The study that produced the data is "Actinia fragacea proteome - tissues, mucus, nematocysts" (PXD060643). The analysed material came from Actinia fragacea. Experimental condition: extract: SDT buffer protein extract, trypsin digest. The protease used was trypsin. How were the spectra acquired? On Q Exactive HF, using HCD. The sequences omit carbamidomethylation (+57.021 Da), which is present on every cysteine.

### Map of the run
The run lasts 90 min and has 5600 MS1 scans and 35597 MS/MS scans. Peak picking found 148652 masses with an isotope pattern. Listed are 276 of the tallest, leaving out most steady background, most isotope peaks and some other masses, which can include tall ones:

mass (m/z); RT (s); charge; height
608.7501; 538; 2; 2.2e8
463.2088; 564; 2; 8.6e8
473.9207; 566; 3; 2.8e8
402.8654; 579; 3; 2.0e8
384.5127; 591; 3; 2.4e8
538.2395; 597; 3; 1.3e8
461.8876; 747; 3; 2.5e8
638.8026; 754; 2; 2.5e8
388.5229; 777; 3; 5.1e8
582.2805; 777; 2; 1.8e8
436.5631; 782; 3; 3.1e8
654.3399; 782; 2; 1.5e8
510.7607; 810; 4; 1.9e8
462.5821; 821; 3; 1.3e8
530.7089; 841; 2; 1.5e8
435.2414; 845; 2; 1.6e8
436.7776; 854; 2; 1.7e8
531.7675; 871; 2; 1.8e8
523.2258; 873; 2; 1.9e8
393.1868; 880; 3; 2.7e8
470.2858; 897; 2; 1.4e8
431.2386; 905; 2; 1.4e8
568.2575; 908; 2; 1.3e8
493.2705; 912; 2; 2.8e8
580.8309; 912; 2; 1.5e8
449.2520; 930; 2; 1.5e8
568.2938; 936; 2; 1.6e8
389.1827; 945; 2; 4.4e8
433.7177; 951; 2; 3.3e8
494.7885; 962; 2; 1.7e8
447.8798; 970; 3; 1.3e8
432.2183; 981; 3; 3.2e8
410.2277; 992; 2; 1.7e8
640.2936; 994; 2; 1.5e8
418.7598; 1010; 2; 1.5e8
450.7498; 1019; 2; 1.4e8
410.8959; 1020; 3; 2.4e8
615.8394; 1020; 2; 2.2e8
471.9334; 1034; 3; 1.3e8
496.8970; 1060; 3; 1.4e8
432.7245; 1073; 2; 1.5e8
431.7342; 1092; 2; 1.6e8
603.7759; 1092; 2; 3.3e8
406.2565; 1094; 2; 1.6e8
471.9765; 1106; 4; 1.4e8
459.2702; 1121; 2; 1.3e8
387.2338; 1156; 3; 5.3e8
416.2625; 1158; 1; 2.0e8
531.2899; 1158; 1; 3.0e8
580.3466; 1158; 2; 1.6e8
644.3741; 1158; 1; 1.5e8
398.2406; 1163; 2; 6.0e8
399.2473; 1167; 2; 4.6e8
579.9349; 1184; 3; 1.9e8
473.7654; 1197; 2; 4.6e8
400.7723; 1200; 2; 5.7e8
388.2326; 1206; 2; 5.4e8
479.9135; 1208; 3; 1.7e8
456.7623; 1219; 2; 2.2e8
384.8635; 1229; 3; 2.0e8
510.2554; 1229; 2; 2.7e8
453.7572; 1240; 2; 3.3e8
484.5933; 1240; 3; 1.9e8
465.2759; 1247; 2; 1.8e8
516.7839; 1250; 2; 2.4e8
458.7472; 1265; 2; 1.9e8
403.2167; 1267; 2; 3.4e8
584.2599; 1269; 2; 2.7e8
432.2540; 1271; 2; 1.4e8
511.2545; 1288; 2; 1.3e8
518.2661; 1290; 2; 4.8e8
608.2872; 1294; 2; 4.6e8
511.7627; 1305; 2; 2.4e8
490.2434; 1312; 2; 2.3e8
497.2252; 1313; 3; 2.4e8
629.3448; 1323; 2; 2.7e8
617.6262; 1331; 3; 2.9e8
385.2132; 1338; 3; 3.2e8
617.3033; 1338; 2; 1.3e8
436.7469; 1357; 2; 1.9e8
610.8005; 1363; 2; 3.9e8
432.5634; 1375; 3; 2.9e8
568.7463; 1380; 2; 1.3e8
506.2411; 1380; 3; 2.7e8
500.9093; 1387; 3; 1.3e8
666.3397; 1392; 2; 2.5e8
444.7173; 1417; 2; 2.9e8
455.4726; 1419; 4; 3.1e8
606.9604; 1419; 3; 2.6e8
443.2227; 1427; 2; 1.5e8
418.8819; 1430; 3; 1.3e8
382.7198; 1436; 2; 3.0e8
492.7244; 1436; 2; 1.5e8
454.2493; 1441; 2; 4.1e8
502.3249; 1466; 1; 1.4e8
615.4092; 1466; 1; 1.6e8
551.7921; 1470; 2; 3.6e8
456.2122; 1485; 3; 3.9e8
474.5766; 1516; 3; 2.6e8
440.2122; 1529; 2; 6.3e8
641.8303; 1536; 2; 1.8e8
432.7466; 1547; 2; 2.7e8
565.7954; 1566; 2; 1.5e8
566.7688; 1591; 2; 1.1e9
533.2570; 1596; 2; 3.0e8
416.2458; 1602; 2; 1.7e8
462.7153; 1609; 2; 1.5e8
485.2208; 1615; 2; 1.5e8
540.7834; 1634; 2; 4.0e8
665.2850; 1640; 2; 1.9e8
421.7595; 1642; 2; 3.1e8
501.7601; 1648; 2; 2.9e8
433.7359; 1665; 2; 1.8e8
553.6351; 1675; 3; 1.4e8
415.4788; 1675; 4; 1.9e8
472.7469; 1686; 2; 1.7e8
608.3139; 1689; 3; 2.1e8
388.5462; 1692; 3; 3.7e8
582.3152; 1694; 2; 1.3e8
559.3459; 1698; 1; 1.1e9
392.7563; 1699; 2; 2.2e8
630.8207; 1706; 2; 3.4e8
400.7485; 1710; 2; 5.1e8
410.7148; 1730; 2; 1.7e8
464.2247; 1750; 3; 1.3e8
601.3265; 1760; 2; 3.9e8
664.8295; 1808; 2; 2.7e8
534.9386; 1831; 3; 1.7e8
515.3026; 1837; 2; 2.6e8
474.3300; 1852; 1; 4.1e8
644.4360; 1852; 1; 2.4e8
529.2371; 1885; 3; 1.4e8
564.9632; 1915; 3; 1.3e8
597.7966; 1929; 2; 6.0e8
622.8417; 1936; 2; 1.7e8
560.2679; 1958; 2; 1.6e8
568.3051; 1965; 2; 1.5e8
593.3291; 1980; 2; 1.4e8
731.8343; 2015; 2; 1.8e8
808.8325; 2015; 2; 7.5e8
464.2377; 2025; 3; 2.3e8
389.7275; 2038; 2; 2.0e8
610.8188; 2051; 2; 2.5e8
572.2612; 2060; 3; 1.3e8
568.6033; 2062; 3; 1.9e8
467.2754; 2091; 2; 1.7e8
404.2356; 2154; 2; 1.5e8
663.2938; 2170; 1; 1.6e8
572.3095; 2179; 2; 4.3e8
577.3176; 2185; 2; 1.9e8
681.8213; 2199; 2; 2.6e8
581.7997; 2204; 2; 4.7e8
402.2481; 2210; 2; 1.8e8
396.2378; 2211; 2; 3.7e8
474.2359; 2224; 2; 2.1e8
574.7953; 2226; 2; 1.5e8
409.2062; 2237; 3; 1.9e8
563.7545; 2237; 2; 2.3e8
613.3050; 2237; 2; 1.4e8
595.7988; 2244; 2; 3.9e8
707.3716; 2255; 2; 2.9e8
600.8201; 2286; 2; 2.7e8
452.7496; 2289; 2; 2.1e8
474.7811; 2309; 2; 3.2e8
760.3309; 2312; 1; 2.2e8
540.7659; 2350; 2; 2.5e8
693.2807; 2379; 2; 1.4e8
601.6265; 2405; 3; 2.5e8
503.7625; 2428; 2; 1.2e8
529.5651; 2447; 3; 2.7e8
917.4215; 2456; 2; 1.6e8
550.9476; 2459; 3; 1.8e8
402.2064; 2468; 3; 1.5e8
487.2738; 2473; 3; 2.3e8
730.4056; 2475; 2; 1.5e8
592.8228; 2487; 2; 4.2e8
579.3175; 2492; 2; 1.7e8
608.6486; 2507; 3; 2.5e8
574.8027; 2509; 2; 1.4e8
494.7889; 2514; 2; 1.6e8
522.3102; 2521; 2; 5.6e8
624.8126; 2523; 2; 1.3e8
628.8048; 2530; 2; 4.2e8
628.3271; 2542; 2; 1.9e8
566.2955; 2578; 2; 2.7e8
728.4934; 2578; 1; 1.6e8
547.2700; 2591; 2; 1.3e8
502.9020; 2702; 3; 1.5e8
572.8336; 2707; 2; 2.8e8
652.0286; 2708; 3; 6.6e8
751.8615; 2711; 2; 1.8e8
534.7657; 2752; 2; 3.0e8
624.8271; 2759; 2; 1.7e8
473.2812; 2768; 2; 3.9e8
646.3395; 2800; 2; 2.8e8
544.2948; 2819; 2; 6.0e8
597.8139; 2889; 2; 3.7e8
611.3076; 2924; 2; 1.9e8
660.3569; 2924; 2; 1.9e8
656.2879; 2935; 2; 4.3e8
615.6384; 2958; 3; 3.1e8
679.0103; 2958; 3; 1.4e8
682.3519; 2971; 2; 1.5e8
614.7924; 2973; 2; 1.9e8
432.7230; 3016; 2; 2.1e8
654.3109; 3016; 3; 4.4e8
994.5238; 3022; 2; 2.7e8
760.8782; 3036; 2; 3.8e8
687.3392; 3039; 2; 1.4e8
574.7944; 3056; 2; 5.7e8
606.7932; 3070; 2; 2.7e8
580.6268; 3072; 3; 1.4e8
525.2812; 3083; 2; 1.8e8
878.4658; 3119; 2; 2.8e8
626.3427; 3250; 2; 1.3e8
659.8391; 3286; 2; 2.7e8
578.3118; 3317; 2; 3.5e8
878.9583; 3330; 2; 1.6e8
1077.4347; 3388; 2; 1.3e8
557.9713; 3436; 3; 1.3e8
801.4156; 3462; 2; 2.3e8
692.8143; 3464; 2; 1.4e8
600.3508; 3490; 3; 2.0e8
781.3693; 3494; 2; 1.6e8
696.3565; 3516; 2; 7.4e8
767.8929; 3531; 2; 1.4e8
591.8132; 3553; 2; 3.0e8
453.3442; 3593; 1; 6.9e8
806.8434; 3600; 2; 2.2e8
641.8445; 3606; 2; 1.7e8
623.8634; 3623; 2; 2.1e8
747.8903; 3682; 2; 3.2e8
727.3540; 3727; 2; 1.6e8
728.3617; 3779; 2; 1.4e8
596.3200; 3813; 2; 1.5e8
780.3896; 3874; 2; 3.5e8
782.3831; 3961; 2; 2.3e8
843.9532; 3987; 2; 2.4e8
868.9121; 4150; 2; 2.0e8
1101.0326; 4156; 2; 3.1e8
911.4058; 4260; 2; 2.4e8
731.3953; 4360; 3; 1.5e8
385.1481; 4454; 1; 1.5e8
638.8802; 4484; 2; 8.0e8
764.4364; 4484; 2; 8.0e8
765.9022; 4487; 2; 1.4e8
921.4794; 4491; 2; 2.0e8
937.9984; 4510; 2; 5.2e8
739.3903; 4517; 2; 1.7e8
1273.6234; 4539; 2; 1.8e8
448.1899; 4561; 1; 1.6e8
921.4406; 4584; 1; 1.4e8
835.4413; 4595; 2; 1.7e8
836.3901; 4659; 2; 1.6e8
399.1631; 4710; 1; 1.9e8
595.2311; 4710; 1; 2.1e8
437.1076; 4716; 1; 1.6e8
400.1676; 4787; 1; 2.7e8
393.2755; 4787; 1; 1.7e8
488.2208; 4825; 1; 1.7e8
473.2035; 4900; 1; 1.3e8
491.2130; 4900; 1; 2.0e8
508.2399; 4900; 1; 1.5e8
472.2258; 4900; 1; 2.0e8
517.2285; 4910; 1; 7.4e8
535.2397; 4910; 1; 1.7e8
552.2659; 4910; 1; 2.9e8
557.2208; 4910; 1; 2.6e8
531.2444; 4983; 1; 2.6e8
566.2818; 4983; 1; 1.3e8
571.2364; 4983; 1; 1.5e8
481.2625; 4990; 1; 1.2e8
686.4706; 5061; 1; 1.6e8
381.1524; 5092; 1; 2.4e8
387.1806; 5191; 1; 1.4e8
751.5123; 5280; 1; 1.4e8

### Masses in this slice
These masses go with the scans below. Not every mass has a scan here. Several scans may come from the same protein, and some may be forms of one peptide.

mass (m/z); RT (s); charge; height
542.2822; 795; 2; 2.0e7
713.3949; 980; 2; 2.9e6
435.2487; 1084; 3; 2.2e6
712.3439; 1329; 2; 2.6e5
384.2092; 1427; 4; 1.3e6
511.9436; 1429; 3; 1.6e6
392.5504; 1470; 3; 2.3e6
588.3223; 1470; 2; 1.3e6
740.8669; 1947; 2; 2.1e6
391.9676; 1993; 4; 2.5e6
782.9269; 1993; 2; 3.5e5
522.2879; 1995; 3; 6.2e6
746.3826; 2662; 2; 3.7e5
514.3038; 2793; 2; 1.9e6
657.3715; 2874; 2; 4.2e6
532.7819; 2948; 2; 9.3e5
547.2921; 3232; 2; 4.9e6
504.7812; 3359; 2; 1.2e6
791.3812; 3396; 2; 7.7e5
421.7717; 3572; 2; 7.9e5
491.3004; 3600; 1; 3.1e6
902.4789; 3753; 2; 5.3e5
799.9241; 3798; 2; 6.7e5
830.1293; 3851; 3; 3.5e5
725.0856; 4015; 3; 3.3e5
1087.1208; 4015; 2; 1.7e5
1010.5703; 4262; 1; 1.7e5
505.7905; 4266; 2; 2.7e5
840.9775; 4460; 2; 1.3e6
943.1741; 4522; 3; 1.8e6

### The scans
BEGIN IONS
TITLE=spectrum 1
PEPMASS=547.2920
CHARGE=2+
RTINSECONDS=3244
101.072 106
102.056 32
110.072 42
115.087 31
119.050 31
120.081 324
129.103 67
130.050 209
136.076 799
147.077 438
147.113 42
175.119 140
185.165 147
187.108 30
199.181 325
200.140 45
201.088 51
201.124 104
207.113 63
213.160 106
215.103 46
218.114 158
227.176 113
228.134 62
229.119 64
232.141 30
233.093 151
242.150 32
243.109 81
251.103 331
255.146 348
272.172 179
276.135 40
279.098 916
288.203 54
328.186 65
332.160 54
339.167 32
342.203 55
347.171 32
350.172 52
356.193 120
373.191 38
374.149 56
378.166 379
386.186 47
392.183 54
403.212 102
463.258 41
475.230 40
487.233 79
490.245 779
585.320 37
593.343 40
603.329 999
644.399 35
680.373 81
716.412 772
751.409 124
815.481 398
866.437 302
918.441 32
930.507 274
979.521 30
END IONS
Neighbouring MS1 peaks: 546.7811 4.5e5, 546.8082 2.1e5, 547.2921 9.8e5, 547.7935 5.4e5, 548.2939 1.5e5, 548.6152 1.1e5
Assignment: YDVLLSMPR (99%)
Protein: glutamate carboxypeptidase II (LOC116305801, A0A6P8IWW8, Actinia tenebrosa)
Peak identities:
- y5, 603.33
- b2, 279.10
- immonium Y, 136.08
- y4, 490.25
- y6, 716.41
- y7, 815.48
- b3, 378.17
- y2-NH3, 255.15
- a2, 251.10
- internal LL-CO, 199.18
- y8, 930.51
- y2, 272.17
- internal VL-CO, 185.17
- y1, 175.12
- internal LL, 227.18
- internal VL, 213.16
- internal LS, 201.12
- y3, 403.21
- internal DVL, 328.19
- a3, 350.17
- y3-NH3, 386.19
- internal DV, 215.10
- y5-H2O, 585.32
- internal DV-CO, 187.11

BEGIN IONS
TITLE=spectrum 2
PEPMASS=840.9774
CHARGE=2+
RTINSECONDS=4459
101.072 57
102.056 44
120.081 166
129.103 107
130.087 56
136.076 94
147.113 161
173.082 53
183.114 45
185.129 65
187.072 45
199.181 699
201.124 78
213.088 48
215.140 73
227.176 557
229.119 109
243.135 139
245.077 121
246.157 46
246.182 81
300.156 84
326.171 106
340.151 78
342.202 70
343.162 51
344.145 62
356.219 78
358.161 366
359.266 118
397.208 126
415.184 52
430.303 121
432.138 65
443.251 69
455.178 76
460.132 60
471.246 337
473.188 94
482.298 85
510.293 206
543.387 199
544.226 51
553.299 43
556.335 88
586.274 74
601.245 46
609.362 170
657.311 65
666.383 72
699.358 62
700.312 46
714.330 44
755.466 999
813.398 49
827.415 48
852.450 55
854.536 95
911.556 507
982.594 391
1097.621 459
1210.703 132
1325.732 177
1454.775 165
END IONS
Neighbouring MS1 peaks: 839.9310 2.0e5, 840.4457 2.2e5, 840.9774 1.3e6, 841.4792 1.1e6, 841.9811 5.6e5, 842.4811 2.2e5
Assignment: ILEDLDAGVPDLALVK (99%)
Protein: Pre-mRNA-processing factor 39 (LOC116294359, A0A6P8HYW6, Actinia tenebrosa)
Peak identities:
- y7, 755.47
- a2, 199.18
- b2, 227.18
- y9, 911.56
- y11, 1097.62
- y10, 982.59
- internal LED, 358.16
- b4, 471.25
- internal PDLAL, 510.29
- y5, 543.39
- y13, 1325.73
- internal PDLALV, 609.36
- y14, 1454.78
- y1, 147.11
- internal LE, 243.14
- y12, 1210.70
- internal PDLA, 397.21
- internal ED, 245.08
- y4, 430.30
- y3, 359.27
- internal DL, 229.12
- y1-H2O, 129.10
- internal PDL, 326.17
- y8, 854.54
- internal EDLD, 473.19
- internal LDA, 300.16
- y2, 246.18
- internal LED-H2O, 340.15
- internal DL-CO, 201.12
- b3, 356.22
- internal LE-CO, 215.14
- a4, 443.25
- internal LA, 185.13
- internal DLD, 344.15
- b6, 699.36
- y1-NH3, 130.09
- internal DLDA, 415.18
- internal DAGV, 343.16
- internal PD, 213.09
- b8, 827.42
- internal DA, 187.07
- immonium E, 102.06

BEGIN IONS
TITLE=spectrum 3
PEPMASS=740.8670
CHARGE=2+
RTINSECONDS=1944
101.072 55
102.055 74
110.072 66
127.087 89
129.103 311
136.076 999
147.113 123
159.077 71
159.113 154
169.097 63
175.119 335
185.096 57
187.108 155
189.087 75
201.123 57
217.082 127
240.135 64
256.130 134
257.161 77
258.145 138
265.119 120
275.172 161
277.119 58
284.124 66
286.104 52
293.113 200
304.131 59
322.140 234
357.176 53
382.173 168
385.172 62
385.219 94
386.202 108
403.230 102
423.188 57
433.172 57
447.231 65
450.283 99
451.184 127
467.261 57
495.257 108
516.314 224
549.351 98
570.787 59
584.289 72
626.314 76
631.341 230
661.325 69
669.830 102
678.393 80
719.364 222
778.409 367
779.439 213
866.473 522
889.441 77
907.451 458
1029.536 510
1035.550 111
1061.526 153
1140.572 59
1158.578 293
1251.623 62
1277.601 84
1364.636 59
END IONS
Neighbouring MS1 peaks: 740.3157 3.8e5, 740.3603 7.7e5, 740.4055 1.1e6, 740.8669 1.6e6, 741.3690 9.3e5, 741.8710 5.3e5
Assignment: TGYEYSTEVFKR as its M+1 isotope (90%)
Protein: Alpha-adducin-like (LOC116291292, A0A6P8HNR1, Actinia tenebrosa)
Peak identities:
- immonium Y, 136.08
- y7, 866.47
- y8, 1029.54
- y1, 175.12
- y9, 1158.58
- b3, 322.14
- y6, 779.44
- internal YE, 293.11
- b4, 451.18
- internal YE-CO, 265.12
- y3, 450.28
- y4, 549.35
- y5, 678.39
- internal ST, 189.09
- immonium E, 102.06
- b2, 159.08
- y10 2+, 661.33
- y9-H2O, 1140.57
- b3-H2O, 304.13
- y9-H2O 2+, 570.79
- a4, 423.19
- b4-H2O, 433.17

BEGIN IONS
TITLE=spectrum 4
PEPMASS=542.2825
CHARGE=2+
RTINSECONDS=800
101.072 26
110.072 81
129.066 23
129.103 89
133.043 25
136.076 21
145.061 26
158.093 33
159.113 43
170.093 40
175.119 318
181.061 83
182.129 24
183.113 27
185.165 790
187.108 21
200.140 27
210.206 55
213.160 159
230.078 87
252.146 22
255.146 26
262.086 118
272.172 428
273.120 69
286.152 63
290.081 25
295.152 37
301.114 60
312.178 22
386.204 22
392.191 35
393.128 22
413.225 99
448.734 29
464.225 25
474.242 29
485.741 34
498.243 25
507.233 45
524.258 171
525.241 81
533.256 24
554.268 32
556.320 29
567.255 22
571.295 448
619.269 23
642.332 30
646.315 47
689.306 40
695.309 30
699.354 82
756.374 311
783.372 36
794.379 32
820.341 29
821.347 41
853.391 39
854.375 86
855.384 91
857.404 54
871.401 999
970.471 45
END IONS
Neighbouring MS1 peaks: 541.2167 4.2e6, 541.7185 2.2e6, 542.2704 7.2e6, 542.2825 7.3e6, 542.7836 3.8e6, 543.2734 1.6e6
Assignment: LVN(+0.98)GGAPNQGR (99%)
Protein: Deleted in malignant brain tumors 1 protein-like (LOC116299051, A0A6P8I4Q3, Actinia tenebrosa)
Peak identities:
- y9, 871.40
- a2, 185.17
- y5, 571.30
- y1, 175.12
- y8, 756.37
- b2, 213.16
- y9-NH3 isotope, 855.38
- internal N(+0.98)GG, 230.08
- y9-NH3, 854.38
- y7, 699.35
- y5 2+, 286.15
- internal N(+0.98)GGA, 301.11
- y10, 970.47
- y10 2+, 485.74
- y1-NH3, 158.09
- y5-NH3, 554.27
- y6, 642.33
- y4, 474.24
- immonium Q, 101.07
- internal GA, 129.07

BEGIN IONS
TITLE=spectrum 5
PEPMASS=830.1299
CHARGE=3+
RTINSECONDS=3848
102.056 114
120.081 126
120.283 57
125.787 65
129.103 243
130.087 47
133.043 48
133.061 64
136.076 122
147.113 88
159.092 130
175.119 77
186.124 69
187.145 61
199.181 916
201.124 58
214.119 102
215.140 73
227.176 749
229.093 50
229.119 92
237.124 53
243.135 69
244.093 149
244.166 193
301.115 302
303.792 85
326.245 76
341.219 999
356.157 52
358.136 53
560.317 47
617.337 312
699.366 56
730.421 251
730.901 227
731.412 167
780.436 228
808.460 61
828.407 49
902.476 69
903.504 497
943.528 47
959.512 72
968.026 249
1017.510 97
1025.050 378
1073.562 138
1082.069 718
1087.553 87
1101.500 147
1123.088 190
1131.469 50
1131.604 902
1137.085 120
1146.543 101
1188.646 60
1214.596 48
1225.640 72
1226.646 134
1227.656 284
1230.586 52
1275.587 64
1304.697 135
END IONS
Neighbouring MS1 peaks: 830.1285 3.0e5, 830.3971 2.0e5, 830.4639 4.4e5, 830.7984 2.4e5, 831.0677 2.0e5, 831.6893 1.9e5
Assignment: LIVNNQ(+0.98)FVVRPTYNVIGTINGR (95%) or LIVNN(+0.98)QFVVRPTYNVIGTINGR (5%)
Protein: glutamate carboxypeptidase II (LOC116305801, A0A6P8IWW8, Actinia tenebrosa)
Peak identities for the first candidate:
- a2, 199.18
- y20 2+, 1131.60
- b2, 227.18
- y19 2+, 1082.07
- y16 2+, 903.50
- y18 2+, 1025.05
- y6, 617.34
- y7, 730.42
- y17 2+, 968.03
- y14 2+, 780.44
- y13 2+, 730.90
- y20-NH3 2+, 1123.09
- internal NQ(+0.98), 244.09
- y19-NH3 2+, 1073.56
- y12, 1304.70
- immonium F, 120.08
- immonium Y, 136.08
- internal VN, 214.12
- y1, 175.12
- b3, 326.25
- internal TI, 215.14
- y17-NH3 2+, 959.51
- internal VN-CO, 186.12
- internal TI-CO, 187.15
- internal NNQ(+0.98), 358.14
- internal NN, 229.09
- y9, 943.53
- y5, 560.32

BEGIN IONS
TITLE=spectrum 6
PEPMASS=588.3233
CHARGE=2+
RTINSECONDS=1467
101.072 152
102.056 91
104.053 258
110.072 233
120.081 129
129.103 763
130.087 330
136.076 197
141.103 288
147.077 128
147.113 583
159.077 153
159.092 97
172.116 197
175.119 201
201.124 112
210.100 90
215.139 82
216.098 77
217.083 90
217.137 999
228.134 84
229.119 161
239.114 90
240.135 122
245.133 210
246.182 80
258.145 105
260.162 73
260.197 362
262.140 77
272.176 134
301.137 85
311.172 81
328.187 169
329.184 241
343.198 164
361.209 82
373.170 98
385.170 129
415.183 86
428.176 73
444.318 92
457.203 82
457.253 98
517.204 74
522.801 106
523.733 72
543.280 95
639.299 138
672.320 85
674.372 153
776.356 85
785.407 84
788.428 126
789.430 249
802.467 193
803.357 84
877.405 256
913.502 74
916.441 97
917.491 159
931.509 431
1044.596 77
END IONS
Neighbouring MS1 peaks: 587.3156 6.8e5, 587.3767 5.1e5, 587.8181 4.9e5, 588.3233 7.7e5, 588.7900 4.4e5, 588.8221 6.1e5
Assignment: MIEKDDALLK (99%)
Protein: Myosin-2 essential light chain-like (LOC116291873, A0A6P8HQL0, Actinia tenebrosa)
Peak identities:
- a2, 217.14
- y1-H2O, 129.10
- y1, 147.11
- y8, 931.51
- y2, 260.20
- y1-NH3, 130.09
- immonium M, 104.05
- b2, 245.13
- y7, 802.47
- y6, 674.37
- y9 2+, 522.80
- y8-H2O 2+, 457.25
- internal EKD, 373.17
- b8, 916.44
- y4, 444.32
- immonium E, 102.06
- internal DDAL, 415.18
- b7, 803.36
- y9, 1044.60
- y8-H2O, 913.50

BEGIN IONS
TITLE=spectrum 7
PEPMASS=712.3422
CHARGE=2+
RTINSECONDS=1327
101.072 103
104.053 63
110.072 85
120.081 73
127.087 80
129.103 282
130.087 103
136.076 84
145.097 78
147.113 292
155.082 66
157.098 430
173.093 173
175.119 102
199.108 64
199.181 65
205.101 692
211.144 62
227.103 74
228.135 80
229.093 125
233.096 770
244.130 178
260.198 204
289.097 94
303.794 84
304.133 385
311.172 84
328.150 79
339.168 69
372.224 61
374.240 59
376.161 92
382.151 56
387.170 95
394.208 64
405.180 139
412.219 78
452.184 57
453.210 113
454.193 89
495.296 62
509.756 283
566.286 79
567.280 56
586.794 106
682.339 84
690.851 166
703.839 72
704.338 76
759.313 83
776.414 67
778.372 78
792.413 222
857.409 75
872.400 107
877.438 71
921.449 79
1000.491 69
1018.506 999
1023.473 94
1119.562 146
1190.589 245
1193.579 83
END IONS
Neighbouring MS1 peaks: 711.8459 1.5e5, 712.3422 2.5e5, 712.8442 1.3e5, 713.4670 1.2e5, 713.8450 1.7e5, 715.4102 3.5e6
Assignment: TMATPETSQSEIK as its M+1 isotope (99%)
Protein: Uncharacterized protein LOC116304415 (LOC116304415, A0A6P8IV47, Actinia tenebrosa)
Peak identities:
- y9, 1018.51
- b2, 233.10
- a2, 205.10
- b3, 304.13
- y1, 147.11
- y9 2+, 509.76
- y1-H2O, 129.10
- y11, 1190.59
- y7, 792.41
- y2, 260.20
- internal AT, 173.09
- y10, 1119.56
- b4, 405.18
- y11-H2O 2+, 586.79
- immonium Q, 101.07
- y1-NH3, 130.09
- b4-H2O, 387.17
- internal TPE, 328.15
- y8, 921.45
- internal AT-CO, 145.10
- internal PE, 227.10
- y9-H2O, 1000.49
- internal AT-H2O, 155.08
- internal TP, 199.11
- immonium M, 104.05

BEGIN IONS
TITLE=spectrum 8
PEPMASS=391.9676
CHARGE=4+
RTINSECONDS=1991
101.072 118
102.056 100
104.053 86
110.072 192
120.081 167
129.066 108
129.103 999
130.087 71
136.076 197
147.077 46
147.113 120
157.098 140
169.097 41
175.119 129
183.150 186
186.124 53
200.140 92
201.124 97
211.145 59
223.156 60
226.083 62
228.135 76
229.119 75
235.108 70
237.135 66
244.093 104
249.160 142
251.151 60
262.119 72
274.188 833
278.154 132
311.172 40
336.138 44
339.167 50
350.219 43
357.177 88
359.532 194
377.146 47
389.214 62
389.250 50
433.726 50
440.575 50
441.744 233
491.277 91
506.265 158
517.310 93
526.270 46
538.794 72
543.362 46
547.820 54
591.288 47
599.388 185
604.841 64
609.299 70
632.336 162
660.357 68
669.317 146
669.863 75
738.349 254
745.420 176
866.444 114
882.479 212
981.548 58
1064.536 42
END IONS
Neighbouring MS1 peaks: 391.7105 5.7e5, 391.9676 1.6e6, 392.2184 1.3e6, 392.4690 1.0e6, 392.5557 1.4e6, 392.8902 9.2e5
Assignment: AGVENLVHIDKDVR (99%)
Protein: Alpha-adducin-like (LOC116291292, A0A6P8HNR1, Actinia tenebrosa)
Peak identities:
- y2, 274.19
- y7 2+, 441.74
- y7, 882.48
- immonium H, 110.07
- y6, 745.42
- y5, 632.34
- y1, 175.12
- a2, 101.07
- b2, 129.07
- immonium E, 102.06
- y4, 517.31
- a3, 200.14
- y8 2+, 491.28
- b4, 357.18
- b3, 228.14
- y11-H2O 2+, 660.36
- y10 2+, 604.84
- y3, 389.21
- y8, 981.55
- y9 2+, 547.82
- b4-H2O, 339.17
- internal LVH, 350.22

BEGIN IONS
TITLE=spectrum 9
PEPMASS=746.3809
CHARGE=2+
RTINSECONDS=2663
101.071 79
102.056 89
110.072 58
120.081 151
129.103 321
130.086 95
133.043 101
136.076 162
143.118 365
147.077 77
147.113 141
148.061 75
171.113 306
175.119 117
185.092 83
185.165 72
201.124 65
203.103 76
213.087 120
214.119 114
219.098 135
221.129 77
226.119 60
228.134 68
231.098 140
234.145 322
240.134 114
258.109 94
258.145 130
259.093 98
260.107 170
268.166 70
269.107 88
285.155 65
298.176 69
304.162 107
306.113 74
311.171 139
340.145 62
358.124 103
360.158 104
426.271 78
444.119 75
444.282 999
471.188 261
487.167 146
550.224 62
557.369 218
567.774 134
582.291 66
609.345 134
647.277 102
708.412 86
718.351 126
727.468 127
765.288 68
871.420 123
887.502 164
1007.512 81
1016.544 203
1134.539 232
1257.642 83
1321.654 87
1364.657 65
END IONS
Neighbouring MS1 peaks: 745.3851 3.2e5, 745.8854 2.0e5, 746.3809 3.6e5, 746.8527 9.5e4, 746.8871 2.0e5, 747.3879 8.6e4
Assignment: AVSAM(+15.99)ECGLLPISK (99%)
Protein: Alpha-adducin-like (LOC116291292, A0A6P8HNR1, Actinia tenebrosa)
Peak identities:
- y4, 444.28
- a2, 143.12
- y2, 234.15
- y1-H2O, 129.10
- b2, 171.11
- y5, 557.37
- y9, 1016.54
- y8, 887.50
- y1, 147.11
- b4-H2O, 311.17
- b3, 258.15
- y7, 727.47
- b3-H2O, 240.13
- immonium C(cam), 133.04
- y1-NH3, 130.09
- immonium E, 102.06
- y12, 1321.65
- y4-H2O, 426.27
- internal SAM(+15.99), 306.11
- internal PIS, 298.18
- b7, 765.29
- y10 2+, 582.29
- internal IS, 201.12

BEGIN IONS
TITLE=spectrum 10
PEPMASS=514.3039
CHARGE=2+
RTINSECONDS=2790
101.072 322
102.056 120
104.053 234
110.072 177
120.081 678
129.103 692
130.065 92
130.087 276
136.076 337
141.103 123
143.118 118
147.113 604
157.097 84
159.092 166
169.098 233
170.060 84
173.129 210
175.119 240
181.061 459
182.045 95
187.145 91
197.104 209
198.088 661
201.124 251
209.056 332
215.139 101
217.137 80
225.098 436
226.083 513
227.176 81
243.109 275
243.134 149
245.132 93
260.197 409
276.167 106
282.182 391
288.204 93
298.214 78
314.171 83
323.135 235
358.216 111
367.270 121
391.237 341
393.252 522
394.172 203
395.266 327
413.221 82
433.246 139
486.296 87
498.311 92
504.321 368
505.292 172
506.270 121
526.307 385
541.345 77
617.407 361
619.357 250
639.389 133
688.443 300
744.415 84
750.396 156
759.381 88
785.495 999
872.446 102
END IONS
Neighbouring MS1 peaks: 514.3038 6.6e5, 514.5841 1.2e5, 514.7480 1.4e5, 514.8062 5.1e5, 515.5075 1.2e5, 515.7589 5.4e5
Assignment: QNPALLMLK (99%)
Protein: Uncharacterized protein LOC116291958 (LOC116291958, A0A6P8HF54, Actinia tenebrosa)
Peak identities:
- y7, 785.50
- y1-H2O, 129.10
- y1, 147.11
- y7 2+, 393.25
- b2-NH3, 226.08
- b2-H2O, 225.10
- y2, 260.20
- internal PAL, 282.18
- internal PALLM, 526.31
- y4, 504.32
- y5, 617.41
- y3, 391.24
- internal PALL, 395.27
- a1, 101.07
- y6, 688.44
- y1-NH3, 130.09
- b2, 243.11
- b6-H2O, 619.36
- b3-NH3, 323.14
- immonium M, 104.05
- internal PA, 169.10
- b4-NH3, 394.17
- precursor-H2O 2+, 505.29
- b7-H2O, 750.40
- internal PALLML, 639.39
- internal PA-CO, 141.10
- b5-H2O, 506.27
- internal LLM, 358.22
- internal LM, 245.13
- internal LL, 227.18
- internal LM-CO, 217.14
- internal ALL, 298.21

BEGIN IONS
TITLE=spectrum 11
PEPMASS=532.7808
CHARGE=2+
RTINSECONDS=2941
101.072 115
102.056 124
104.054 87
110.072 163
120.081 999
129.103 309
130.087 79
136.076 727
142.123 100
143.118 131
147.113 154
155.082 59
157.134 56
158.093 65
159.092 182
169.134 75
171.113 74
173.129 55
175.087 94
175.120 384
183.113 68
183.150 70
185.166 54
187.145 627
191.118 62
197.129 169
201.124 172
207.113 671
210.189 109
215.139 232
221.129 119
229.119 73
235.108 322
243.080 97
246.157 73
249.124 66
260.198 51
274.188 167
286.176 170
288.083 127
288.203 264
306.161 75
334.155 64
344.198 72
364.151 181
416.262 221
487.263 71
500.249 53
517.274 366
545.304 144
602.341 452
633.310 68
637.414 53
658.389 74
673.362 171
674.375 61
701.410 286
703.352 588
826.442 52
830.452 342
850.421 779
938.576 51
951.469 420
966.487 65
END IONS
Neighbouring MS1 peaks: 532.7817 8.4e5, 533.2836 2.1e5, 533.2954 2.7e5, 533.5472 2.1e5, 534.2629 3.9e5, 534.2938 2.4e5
Assignment: ITFWNEVR (99%)
Protein: Deleted in malignant brain tumors 1 protein-like (LOC116287751, A0A6P8HC91, Actinia tenebrosa)
Peak identities:
- immonium F, 120.08
- y6, 850.42
- a2, 187.15
- y5, 703.35
- y7, 951.47
- y1, 175.12
- y4, 517.27
- b2, 215.14
- immonium W, 159.09
- internal EV-CO, 201.12
- b2-H2O, 197.13
- y2, 274.19
- immonium E, 102.06
- internal TF-CO, 221.13
- internal FW-CO, 306.16
- internal EV, 229.12
- b3-H2O, 344.20
- internal TF, 249.12
- y1-NH3, 158.09
- internal FW, 334.16
- y4-NH3, 500.25

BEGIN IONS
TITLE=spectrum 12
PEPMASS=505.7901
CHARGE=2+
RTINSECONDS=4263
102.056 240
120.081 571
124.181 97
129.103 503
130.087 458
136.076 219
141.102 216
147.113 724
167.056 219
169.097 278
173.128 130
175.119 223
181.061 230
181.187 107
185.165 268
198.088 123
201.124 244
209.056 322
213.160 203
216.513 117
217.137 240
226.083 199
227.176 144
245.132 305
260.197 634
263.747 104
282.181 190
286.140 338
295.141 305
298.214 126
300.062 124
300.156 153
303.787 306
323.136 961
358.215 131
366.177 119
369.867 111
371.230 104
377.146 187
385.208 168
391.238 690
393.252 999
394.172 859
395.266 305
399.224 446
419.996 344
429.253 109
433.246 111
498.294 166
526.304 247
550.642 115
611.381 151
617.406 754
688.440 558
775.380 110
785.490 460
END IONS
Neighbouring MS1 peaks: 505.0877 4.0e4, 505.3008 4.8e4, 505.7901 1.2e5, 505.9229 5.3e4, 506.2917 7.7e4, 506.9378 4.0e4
Compared with scan 10, the neutral mass is about 17.03 Da lighter. Shared peaks include that scan's y1, y2, y3, y5, y6, y7 and y7 2+. Shifted by that mass: that scan's b2 to 226.08.
Assignment: (-17.03)-QNPALLMLK (99%)
Protein: Uncharacterized protein LOC116291958 (LOC116291958, A0A6P8HF54, Actinia tenebrosa)
Peak identities:
- y7 2+, 393.25
- b3, 323.14
- b4, 394.17
- y5, 617.41
- y1, 147.11
- y3, 391.24
- y2, 260.20
- y6, 688.44
- y1-H2O, 129.10
- y7, 785.49
- y1-NH3, 130.09
- b2-NH3, 209.06
- a3, 295.14
- internal PALL, 395.27
- internal LM, 245.13
- internal PA, 169.10
- internal PALLM, 526.30
- internal LM-CO, 217.14
- internal PA-CO, 141.10
- b2, 226.08
- internal PAL, 282.18
- b4-NH3, 377.15
- internal LL, 227.18
- internal LLM, 358.22
- internal ALL, 298.21
- a2, 198.09
- a4, 366.18
- internal ALLM, 429.25

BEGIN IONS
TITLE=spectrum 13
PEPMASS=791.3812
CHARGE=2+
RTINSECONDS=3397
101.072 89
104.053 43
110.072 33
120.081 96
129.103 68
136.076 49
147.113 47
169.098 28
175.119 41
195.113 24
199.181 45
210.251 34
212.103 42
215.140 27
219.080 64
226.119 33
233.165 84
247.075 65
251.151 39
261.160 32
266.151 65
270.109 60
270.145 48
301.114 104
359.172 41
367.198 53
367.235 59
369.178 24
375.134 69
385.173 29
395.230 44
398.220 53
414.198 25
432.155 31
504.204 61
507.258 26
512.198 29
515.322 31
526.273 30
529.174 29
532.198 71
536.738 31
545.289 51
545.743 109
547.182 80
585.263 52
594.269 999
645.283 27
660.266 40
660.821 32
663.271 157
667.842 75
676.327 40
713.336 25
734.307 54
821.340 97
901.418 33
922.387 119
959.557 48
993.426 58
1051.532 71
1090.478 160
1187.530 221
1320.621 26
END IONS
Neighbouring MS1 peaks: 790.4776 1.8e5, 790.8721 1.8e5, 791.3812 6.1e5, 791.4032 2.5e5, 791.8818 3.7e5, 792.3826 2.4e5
Assignment: (-17.03)-QLGLPPATSAPCCAR (99%)
Protein: Deleted in malignant brain tumors 1 protein-like (LOC116299051, A0A6P8I4Q3, Actinia tenebrosa)
Peak identities:
- y11 2+, 594.27
- y11, 1187.53
- y10, 1090.48
- y5, 663.27
- y8, 922.39
- y10 2+, 545.74
- y7, 821.34
- immonium Q, 101.07
- internal PPA, 266.15
- a4, 367.24
- y9, 993.43
- y6, 734.31
- internal PPAT, 367.20
- y11-H2O 2+, 585.26
- internal PAT, 270.15
- b4, 395.23
- y1, 175.12
- y10-H2O 2+, 536.74
- internal PA, 169.10
- internal PP, 195.11

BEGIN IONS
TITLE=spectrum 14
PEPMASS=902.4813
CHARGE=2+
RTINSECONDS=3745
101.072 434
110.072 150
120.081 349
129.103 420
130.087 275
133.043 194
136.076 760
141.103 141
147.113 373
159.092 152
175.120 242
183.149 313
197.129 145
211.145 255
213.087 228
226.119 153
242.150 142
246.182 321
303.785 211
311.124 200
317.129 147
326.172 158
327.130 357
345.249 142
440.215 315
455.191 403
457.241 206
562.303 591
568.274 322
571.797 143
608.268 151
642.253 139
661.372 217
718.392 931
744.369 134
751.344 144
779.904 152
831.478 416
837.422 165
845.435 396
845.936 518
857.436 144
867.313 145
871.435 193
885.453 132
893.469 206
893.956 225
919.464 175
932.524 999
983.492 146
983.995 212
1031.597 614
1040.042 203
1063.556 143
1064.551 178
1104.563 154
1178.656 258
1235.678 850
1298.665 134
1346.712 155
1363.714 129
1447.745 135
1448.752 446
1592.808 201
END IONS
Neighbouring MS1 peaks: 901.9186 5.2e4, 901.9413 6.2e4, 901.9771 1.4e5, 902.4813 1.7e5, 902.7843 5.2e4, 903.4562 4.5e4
Assignment: LPDNQGFVTLGVGCVVK as its M+1 isotope (99%)
Protein: Uncharacterized protein LOC116291958 (LOC116291958, A0A6P8HF54, Actinia tenebrosa)
Peak identities:
- y9, 932.52
- y7, 718.39
- y12, 1235.68
- y10, 1031.60
- y5, 562.30
- y16 2+ isotope, 845.94
- immonium Q, 101.07
- y1-H2O, 129.10
- y8, 831.48
- internal PDNQ, 455.19
- y16 2+, 845.44
- y1, 147.11
- internal PDN, 327.13
- immonium F, 120.08
- b5, 568.27
- y2, 246.18
- b4, 440.22
- a2, 183.15
- y1-NH3, 130.09
- y11, 1178.66
- b2, 211.15
- internal PD, 213.09
- y6, 661.37
- precursor-NH3 2+, 893.47
- y15, 1592.81
- immonium C(cam), 133.04
- b8, 871.44
- b3, 326.17
- y13-NH3, 1346.71
- b6-NH3, 608.27
- internal VGC, 317.13
- y3, 345.25
- b13, 1298.67

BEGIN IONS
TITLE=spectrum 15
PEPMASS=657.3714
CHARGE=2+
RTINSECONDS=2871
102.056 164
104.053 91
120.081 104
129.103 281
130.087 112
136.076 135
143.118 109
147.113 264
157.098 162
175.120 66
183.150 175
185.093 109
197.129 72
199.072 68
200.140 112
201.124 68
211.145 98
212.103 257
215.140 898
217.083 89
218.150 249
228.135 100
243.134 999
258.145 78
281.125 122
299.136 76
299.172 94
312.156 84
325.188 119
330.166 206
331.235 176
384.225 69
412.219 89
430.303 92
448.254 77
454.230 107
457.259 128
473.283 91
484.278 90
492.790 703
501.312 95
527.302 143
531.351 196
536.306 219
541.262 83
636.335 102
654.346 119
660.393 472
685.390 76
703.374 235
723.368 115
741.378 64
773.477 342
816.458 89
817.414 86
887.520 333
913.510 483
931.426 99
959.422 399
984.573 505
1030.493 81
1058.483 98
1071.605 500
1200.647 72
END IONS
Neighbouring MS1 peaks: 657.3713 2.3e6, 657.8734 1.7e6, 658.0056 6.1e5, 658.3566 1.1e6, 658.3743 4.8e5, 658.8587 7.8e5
Assignment: LESPNIETVIAK (99%)
Protein: Alpha-adducin-like (LOC116291292, A0A6P8HNR1, Actinia tenebrosa)
Peak identities:
- b2, 243.13
- a2, 215.14
- y9 2+, 492.79
- y9, 984.57
- y10, 1071.61
- y6, 660.39
- y7, 773.48
- y8, 887.52
- y1-H2O, 129.10
- y1, 147.11
- internal PN, 212.10
- y2, 218.15
- y10 2+, 536.31
- b3, 330.17
- y5, 531.35
- y3, 331.24
- immonium E, 102.06
- internal SP-CO, 157.10
- y10-H2O 2+, 527.30
- internal SPN-H2O, 281.13
- b6, 654.35
- internal PNI, 325.19
- y1-NH3, 130.09
- y2-H2O, 200.14
- internal SP, 185.09
- internal PNIE, 454.23
- b6-H2O, 636.34
- internal NI, 228.14
- y4, 430.30
- y9-NH3 2+, 484.28
- internal ES, 217.08
- internal SPNI, 412.22
- b3-H2O, 312.16
- b5, 541.26
- internal SPN, 299.14
- y11, 1200.65
- internal ES-H2O, 199.07
- y2-NH3, 201.12

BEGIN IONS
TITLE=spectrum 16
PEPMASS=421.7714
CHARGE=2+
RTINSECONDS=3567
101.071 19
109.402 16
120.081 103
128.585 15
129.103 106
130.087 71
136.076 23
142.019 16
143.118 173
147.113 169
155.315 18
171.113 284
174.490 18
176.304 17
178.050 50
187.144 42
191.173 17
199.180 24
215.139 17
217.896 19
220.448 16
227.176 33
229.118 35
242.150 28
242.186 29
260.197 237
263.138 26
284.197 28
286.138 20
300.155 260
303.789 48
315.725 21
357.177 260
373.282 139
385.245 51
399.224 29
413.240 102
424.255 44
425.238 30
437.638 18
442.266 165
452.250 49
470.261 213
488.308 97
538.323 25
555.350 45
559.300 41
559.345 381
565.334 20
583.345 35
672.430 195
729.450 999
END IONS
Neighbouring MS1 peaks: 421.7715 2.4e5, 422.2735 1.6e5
Assignment: LGALDIIK (98%)
Protein: Transient receptor potential cation channel subfamily A member 1-like (LOC116288174, A0A6P8H5P3, Actinia tenebrosa)
Peak identities:
- y7, 729.45
- b2, 171.11
- internal ALD, 300.16
- internal GALD, 357.18
- y2, 260.20
- b5, 470.26
- y6, 672.43
- a2, 143.12
- y1, 147.11
- a5, 442.27
- y3, 373.28
- y1-H2O, 129.10
- internal ALDI, 413.24
- y4, 488.31
- y1-NH3, 130.09
- b5-H2O, 452.25
- a6, 555.35
- internal LD, 229.12
- b6, 583.35
- internal II, 227.18
- y2-H2O, 242.19
- b3, 242.15
- internal II-CO, 199.18
- b6-H2O, 565.33

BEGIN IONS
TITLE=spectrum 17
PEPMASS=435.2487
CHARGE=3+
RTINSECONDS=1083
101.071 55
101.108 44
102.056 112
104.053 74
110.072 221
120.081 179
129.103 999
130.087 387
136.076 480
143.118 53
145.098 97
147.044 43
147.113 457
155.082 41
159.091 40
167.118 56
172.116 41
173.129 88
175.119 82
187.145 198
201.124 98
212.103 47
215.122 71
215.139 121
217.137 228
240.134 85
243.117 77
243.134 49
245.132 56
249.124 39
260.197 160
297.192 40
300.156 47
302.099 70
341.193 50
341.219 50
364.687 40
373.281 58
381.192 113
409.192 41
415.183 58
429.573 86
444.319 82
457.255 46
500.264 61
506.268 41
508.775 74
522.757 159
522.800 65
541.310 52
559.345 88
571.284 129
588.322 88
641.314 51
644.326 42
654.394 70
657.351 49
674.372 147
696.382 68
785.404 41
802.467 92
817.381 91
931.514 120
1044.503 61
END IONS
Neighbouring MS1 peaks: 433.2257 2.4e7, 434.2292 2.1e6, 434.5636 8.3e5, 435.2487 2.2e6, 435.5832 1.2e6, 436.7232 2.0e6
Against scan 6, the neutral mass is about 128.09 Da heavier. The peaks in common include scan 6's y1, y2, y4, y6, y7, y8 and y9 2+.
Assignment: KMIEKDDALLK (99%)
Protein: Myosin-2 essential light chain-like (LOC116291873, A0A6P8HQL0, Actinia tenebrosa)
Peak identities:
- y1-H2O, 129.10
- y1, 147.11
- y1-NH3, 130.09
- y3 2+, 187.15
- y2, 260.20
- y6, 674.37
- y8, 931.51
- immonium E, 102.06
- y7, 802.47
- y10 2+, 588.32
- y5, 559.35
- precursor-NH3 3+, 429.57
- y4, 444.32
- b2-NH3, 243.12
- immonium M, 104.05
- internal DDA, 302.10
- y9 2+, 522.80
- internal DDAL, 415.18
- y3, 373.28
- y6-NH3, 657.35
- internal DAL, 300.16
- y8-H2O 2+, 457.26
- a1, 101.11
- b6-NH3 2+, 364.69

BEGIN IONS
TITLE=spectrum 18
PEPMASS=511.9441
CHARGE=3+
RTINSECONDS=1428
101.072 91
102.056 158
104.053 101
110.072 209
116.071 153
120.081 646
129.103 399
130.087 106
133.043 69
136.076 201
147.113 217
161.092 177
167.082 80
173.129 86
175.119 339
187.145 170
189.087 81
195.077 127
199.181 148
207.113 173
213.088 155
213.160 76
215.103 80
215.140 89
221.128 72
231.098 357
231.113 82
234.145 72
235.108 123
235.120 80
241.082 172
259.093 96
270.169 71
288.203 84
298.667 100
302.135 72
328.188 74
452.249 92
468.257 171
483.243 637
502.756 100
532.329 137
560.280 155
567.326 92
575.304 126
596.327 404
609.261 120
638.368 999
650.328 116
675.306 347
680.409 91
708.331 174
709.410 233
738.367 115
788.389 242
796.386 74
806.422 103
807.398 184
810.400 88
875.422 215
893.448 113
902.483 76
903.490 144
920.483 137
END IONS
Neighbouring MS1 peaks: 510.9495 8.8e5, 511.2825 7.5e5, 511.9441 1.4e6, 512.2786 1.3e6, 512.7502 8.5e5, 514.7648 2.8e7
Assignment: EEPDRVVLLGNHR (99%)
Protein: glutamate carboxypeptidase II (LOC116305801, A0A6P8IWW8, Actinia tenebrosa)
Peak identities:
- y11 2+, 638.37
- y4, 483.24
- y5, 596.33
- a2, 231.10
- y1, 175.12
- y6, 709.41
- immonium H, 110.07
- b7-H2O, 807.40
- b6-H2O, 708.33
- b2-H2O, 241.08
- internal PDRV, 468.26
- a1, 102.06
- internal PD, 213.09
- b8-H2O, 920.48
- y9 2+, 532.33
- b5-H2O, 609.26
- y5 2+, 298.67
- b2, 259.09
- internal PDRVV, 567.33
- internal PDRVVL, 680.41
- internal VL, 213.16

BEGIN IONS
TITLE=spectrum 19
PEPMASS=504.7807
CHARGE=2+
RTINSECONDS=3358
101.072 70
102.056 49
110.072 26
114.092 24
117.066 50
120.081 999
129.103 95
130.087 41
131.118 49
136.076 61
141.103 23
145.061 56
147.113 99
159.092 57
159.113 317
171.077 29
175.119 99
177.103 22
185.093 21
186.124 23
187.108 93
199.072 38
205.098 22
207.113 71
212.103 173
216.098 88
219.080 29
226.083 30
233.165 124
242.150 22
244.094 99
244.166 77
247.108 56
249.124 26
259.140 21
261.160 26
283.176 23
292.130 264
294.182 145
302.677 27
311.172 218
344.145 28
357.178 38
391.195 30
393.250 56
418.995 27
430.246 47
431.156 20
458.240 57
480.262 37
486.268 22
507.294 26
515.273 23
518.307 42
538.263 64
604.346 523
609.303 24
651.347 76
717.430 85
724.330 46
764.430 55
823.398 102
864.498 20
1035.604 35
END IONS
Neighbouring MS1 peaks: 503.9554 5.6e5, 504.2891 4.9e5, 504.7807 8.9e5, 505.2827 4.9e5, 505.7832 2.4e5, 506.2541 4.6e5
Assignment: SGFIPNVFK (99%)
Protein: Uncharacterized protein LOC116293739 (LOC116293739, A0A6P8HWM3, Actinia tenebrosa)
Peak identities:
- immonium F, 120.08
- y5, 604.35
- b3, 292.13
- internal PNV, 311.17
- internal PN, 212.10
- y2, 294.18
- internal FI-CO, 233.17
- y1, 147.11
- y1-H2O, 129.10
- y6, 717.43
- internal PNVF, 458.24
- y3, 393.25
- b2, 145.06
- a2, 117.07
- y1-NH3, 130.09
- y5 2+, 302.68
- y4, 507.29
- internal FI, 261.16
- internal GF-CO, 177.10
- internal GF, 205.10
- y7, 864.50

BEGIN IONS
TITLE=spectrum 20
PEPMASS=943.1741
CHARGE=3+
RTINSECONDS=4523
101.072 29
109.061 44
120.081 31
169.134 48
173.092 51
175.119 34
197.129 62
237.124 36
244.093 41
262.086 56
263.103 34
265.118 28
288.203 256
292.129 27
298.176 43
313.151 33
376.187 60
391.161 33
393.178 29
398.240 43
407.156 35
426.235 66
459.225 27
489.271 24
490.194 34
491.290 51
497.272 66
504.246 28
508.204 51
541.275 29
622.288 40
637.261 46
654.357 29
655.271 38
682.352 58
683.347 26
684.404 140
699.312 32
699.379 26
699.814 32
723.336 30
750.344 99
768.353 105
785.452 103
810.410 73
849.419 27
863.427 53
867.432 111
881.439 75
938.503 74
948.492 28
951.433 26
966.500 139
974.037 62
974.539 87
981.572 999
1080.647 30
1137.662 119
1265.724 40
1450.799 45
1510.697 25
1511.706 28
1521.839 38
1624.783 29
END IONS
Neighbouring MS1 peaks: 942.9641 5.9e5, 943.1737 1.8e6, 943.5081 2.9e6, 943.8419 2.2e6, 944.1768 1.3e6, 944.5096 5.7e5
Assignment: TYQDFLIPTGGIAGGAQGVPVTPIADIR (99%)
Protein: Alpha-adducin-like (LOC116291292, A0A6P8HNR1, Actinia tenebrosa)
Peak identities:
- y9, 981.57
- y2, 288.20
- y6, 684.40
- y11, 1137.66
- b6, 768.35
- y7, 785.45
- b6-H2O, 750.34
- y21 2+ isotope, 974.54
- b7, 881.44
- internal PTGGIA, 497.27
- internal PTGGI, 426.24
- internal VP, 197.13
- y21 2+, 974.04
- internal DFL, 376.19
- b7-H2O, 863.43
- y9 2+, 491.29
- b4, 508.20
- internal VP-CO, 169.13
- b5-H2O, 637.26
- y15, 1450.80
- internal PVT, 298.18
- internal QD, 244.09
- y12, 1265.72
- y16, 1521.84
- b5, 655.27
- a2, 237.12
- internal YQD, 407.16
- y1, 175.12
- b4-H2O, 490.19
- internal DF, 263.10
- internal PTGG, 313.15
- internal QDF, 391.16
- immonium F, 120.08
- y10, 1080.65
- b3, 393.18
- immonium Q, 101.07
- b2, 265.12
- internal QDFL, 504.25
- internal YQ, 292.13
- internal DFLI, 489.27

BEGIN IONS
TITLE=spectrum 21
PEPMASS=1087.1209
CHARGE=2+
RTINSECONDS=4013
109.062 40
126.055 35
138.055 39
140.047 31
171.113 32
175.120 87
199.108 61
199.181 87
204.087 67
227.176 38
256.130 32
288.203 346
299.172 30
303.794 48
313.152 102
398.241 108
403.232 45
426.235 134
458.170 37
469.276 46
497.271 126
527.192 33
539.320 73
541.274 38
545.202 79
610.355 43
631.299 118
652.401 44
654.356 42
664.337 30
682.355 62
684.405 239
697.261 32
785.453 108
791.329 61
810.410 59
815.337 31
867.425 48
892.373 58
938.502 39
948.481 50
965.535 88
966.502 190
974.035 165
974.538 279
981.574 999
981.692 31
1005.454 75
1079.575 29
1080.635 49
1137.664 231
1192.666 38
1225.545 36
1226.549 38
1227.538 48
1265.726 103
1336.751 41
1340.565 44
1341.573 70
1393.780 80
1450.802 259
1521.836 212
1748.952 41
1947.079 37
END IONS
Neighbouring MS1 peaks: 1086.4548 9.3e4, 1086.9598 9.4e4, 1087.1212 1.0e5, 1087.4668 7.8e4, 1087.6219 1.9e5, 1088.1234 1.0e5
Compared with scan 20, this peptide measures about 654.27 Da lighter. The peaks in common include that scan's y7, y9, y10, y11, y12, y15, y16 and y21 2+.
Assignment: LIPTGGIAGGAQGVPVTPIADIR (99%)
Protein: Alpha-adducin-like (LOC116291292, A0A6P8HNR1, Actinia tenebrosa)
Peak identities:
- y9, 981.57
- y2, 288.20
- y21 2+ isotope, 974.54
- y15, 1450.80
- y6, 684.41
- y11, 1137.66
- y16, 1521.84
- y21 2+, 974.04
- internal PTGGI, 426.24
- internal PTGGIA, 497.27
- y7, 785.45
- y12, 1265.73
- internal PTGG, 313.15
- y21-NH3 2+, 965.54
- y1, 175.12
- a2, 199.18
- y14, 1393.78
- b6, 539.32
- internal PT, 199.11
- y10, 1080.64
- y3, 403.23
- b7, 652.40
- y19, 1748.95
- y13, 1336.75
- b14, 1192.67
- b2, 227.18
- y21, 1947.08
- internal GI, 171.11
- internal PTG, 256.13
- internal GGIA, 299.17

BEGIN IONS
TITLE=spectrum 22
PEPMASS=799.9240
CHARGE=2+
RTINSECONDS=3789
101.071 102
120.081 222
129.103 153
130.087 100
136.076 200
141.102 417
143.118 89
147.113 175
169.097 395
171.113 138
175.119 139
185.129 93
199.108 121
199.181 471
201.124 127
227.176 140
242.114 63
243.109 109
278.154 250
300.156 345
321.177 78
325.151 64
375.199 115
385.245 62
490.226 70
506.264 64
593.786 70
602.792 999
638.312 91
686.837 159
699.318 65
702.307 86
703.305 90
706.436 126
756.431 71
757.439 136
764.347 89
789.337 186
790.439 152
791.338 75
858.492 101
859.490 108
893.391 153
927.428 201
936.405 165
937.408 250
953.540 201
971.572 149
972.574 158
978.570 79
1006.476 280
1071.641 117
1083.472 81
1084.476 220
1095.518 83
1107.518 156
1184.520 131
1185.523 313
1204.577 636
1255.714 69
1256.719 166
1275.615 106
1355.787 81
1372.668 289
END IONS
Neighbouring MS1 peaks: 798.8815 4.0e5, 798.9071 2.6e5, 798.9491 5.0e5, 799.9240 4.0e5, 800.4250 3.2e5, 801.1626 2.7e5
Assignment: LIPAPTLEEELDMK (99%)
Protein: Uncharacterized protein LOC116291958 (LOC116291958, A0A6P8HF54, Actinia tenebrosa)
Peak identities:
- y10 2+, 602.79
- y10, 1204.58
- a2, 199.18
- y12, 1372.67
- y8, 1006.48
- y2, 278.15
- y1, 147.11
- y12 2+, 686.84
- y9, 1107.52
- y7, 893.39
- y1-H2O, 129.10
- b2, 227.18
- y11, 1275.62
- y1-NH3, 130.09
- y11 2+, 638.31
- y6, 764.35
- y10-H2O 2+, 593.79
- internal PTLEEE, 699.32
- y4, 506.26

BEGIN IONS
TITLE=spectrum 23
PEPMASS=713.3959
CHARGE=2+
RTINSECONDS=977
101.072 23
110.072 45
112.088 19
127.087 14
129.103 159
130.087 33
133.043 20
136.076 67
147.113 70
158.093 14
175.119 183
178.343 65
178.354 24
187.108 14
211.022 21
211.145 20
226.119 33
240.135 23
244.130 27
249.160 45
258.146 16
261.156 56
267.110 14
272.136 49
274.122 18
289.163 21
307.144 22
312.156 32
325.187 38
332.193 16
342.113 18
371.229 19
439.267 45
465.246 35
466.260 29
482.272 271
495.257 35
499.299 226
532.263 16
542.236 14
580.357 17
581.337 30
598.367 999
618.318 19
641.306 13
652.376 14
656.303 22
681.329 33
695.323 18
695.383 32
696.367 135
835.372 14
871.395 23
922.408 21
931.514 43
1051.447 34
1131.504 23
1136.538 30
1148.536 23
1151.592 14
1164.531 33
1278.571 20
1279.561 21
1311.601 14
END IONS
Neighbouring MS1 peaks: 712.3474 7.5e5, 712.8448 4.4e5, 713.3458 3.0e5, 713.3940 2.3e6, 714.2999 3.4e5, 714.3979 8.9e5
Assignment: unidentified

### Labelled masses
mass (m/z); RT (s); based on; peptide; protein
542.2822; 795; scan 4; LVN(+0.98)GGAPNQGR; Deleted in malignant brain tumors 1 protein-like (A0A6P8I4Q3)
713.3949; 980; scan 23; unlabelled; -
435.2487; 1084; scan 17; KMIEKDDALLK; Myosin-2 essential light chain-like (A0A6P8HQL0)
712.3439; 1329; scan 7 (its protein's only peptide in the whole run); TMATPETSQSEIK as its M+1 isotope; Uncharacterized protein LOC116304415 (A0A6P8IV47) (rests on one peptide)
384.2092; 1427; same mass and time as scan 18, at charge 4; EEPDRVVLLGNHR; glutamate carboxypeptidase II (A0A6P8IWW8)
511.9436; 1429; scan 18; EEPDRVVLLGNHR; glutamate carboxypeptidase II (A0A6P8IWW8)
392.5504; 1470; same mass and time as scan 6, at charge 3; MIEKDDALLK; Myosin-2 essential light chain-like (A0A6P8HQL0)
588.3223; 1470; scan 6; MIEKDDALLK; Myosin-2 essential light chain-like (A0A6P8HQL0)
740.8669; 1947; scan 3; TGYEYSTEVFKR as its M+1 isotope; Alpha-adducin-like (A0A6P8HNR1)
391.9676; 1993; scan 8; AGVENLVHIDKDVR; Alpha-adducin-like (A0A6P8HNR1)
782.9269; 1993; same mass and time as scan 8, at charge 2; AGVENLVHIDKDVR; Alpha-adducin-like (A0A6P8HNR1)
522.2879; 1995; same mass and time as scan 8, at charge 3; AGVENLVHIDKDVR; Alpha-adducin-like (A0A6P8HNR1)
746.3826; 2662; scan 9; AVSAM(+15.99)ECGLLPISK; Alpha-adducin-like (A0A6P8HNR1)
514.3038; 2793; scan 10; QNPALLMLK; Uncharacterized protein LOC116291958 (A0A6P8HF54)
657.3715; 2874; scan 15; LESPNIETVIAK; Alpha-adducin-like (A0A6P8HNR1)
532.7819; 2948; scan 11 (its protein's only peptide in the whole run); ITFWNEVR; Deleted in malignant brain tumors 1 protein-like (A0A6P8HC91) (rests on one peptide)
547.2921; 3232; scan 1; YDVLLSMPR; glutamate carboxypeptidase II (A0A6P8IWW8)
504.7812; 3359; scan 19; SGFIPNVFK; Uncharacterized protein LOC116293739 (A0A6P8HWM3)
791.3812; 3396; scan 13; (-17.03)-QLGLPPATSAPCCAR; Deleted in malignant brain tumors 1 protein-like (A0A6P8I4Q3)
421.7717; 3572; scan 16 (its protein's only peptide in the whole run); LGALDIIK; Transient receptor potential cation channel subfamily A member 1-like (A0A6P8H5P3) (rests on one peptide)
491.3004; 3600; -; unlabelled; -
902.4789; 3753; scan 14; LPDNQGFVTLGVGCVVK as its M+1 isotope; Uncharacterized protein LOC116291958 (A0A6P8HF54)
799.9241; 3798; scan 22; LIPAPTLEEELDMK; Uncharacterized protein LOC116291958 (A0A6P8HF54)
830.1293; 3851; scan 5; LIVNNQ(+0.98)FVVRPTYNVIGTINGR (site uncertain); glutamate carboxypeptidase II (A0A6P8IWW8)
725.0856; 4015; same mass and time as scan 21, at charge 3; LIPTGGIAGGAQGVPVTPIADIR; Alpha-adducin-like (A0A6P8HNR1)
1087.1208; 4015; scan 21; LIPTGGIAGGAQGVPVTPIADIR; Alpha-adducin-like (A0A6P8HNR1)
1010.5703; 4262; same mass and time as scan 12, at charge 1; (-17.03)-QNPALLMLK; Uncharacterized protein LOC116291958 (A0A6P8HF54)
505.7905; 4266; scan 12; (-17.03)-QNPALLMLK; Uncharacterized protein LOC116291958 (A0A6P8HF54)
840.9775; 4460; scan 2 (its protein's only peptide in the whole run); ILEDLDAGVPDLALVK; Pre-mRNA-processing factor 39 (A0A6P8HYW6) (rests on one peptide)
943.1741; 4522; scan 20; TYQDFLIPTGGIAGGAQGVPVTPIADIR; Alpha-adducin-like (A0A6P8HNR1)

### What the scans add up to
- Scans 1, 5 and 18: 3 peptides of glutamate carboxypeptidase II (LOC116305801, A0A6P8IWW8, Actinia tenebrosa). These scans cover residues 127-135 and 354-388 of its 747 residues.
- Scans 3, 8, 9, 15, 20 and 21: 6 peptides of Alpha-adducin-like (LOC116291292, A0A6P8HNR1, Actinia tenebrosa). These scans cover residues 87-114, 232-245, 319-332, 371-382 and 448-459 of its 592 residues.
- Scans 4 and 13: 2 peptides of Deleted in malignant brain tumors 1 protein-like (LOC116299051, A0A6P8I4Q3, Actinia tenebrosa). These scans cover residues 130-140 and 168-182 of its 421 residues.
- Scans 6 and 17: 2 peptides of Myosin-2 essential light chain-like (LOC116291873, A0A6P8HQL0, Actinia tenebrosa). These scans cover residues 5-15 of its 152 residues.
- Scans 10, 12, 14 and 22: 3 peptides of Uncharacterized protein LOC116291958 (LOC116291958, A0A6P8HF54, Actinia tenebrosa). These scans cover residues 15-31, 621-634 and 899-907 of its 1076 residues.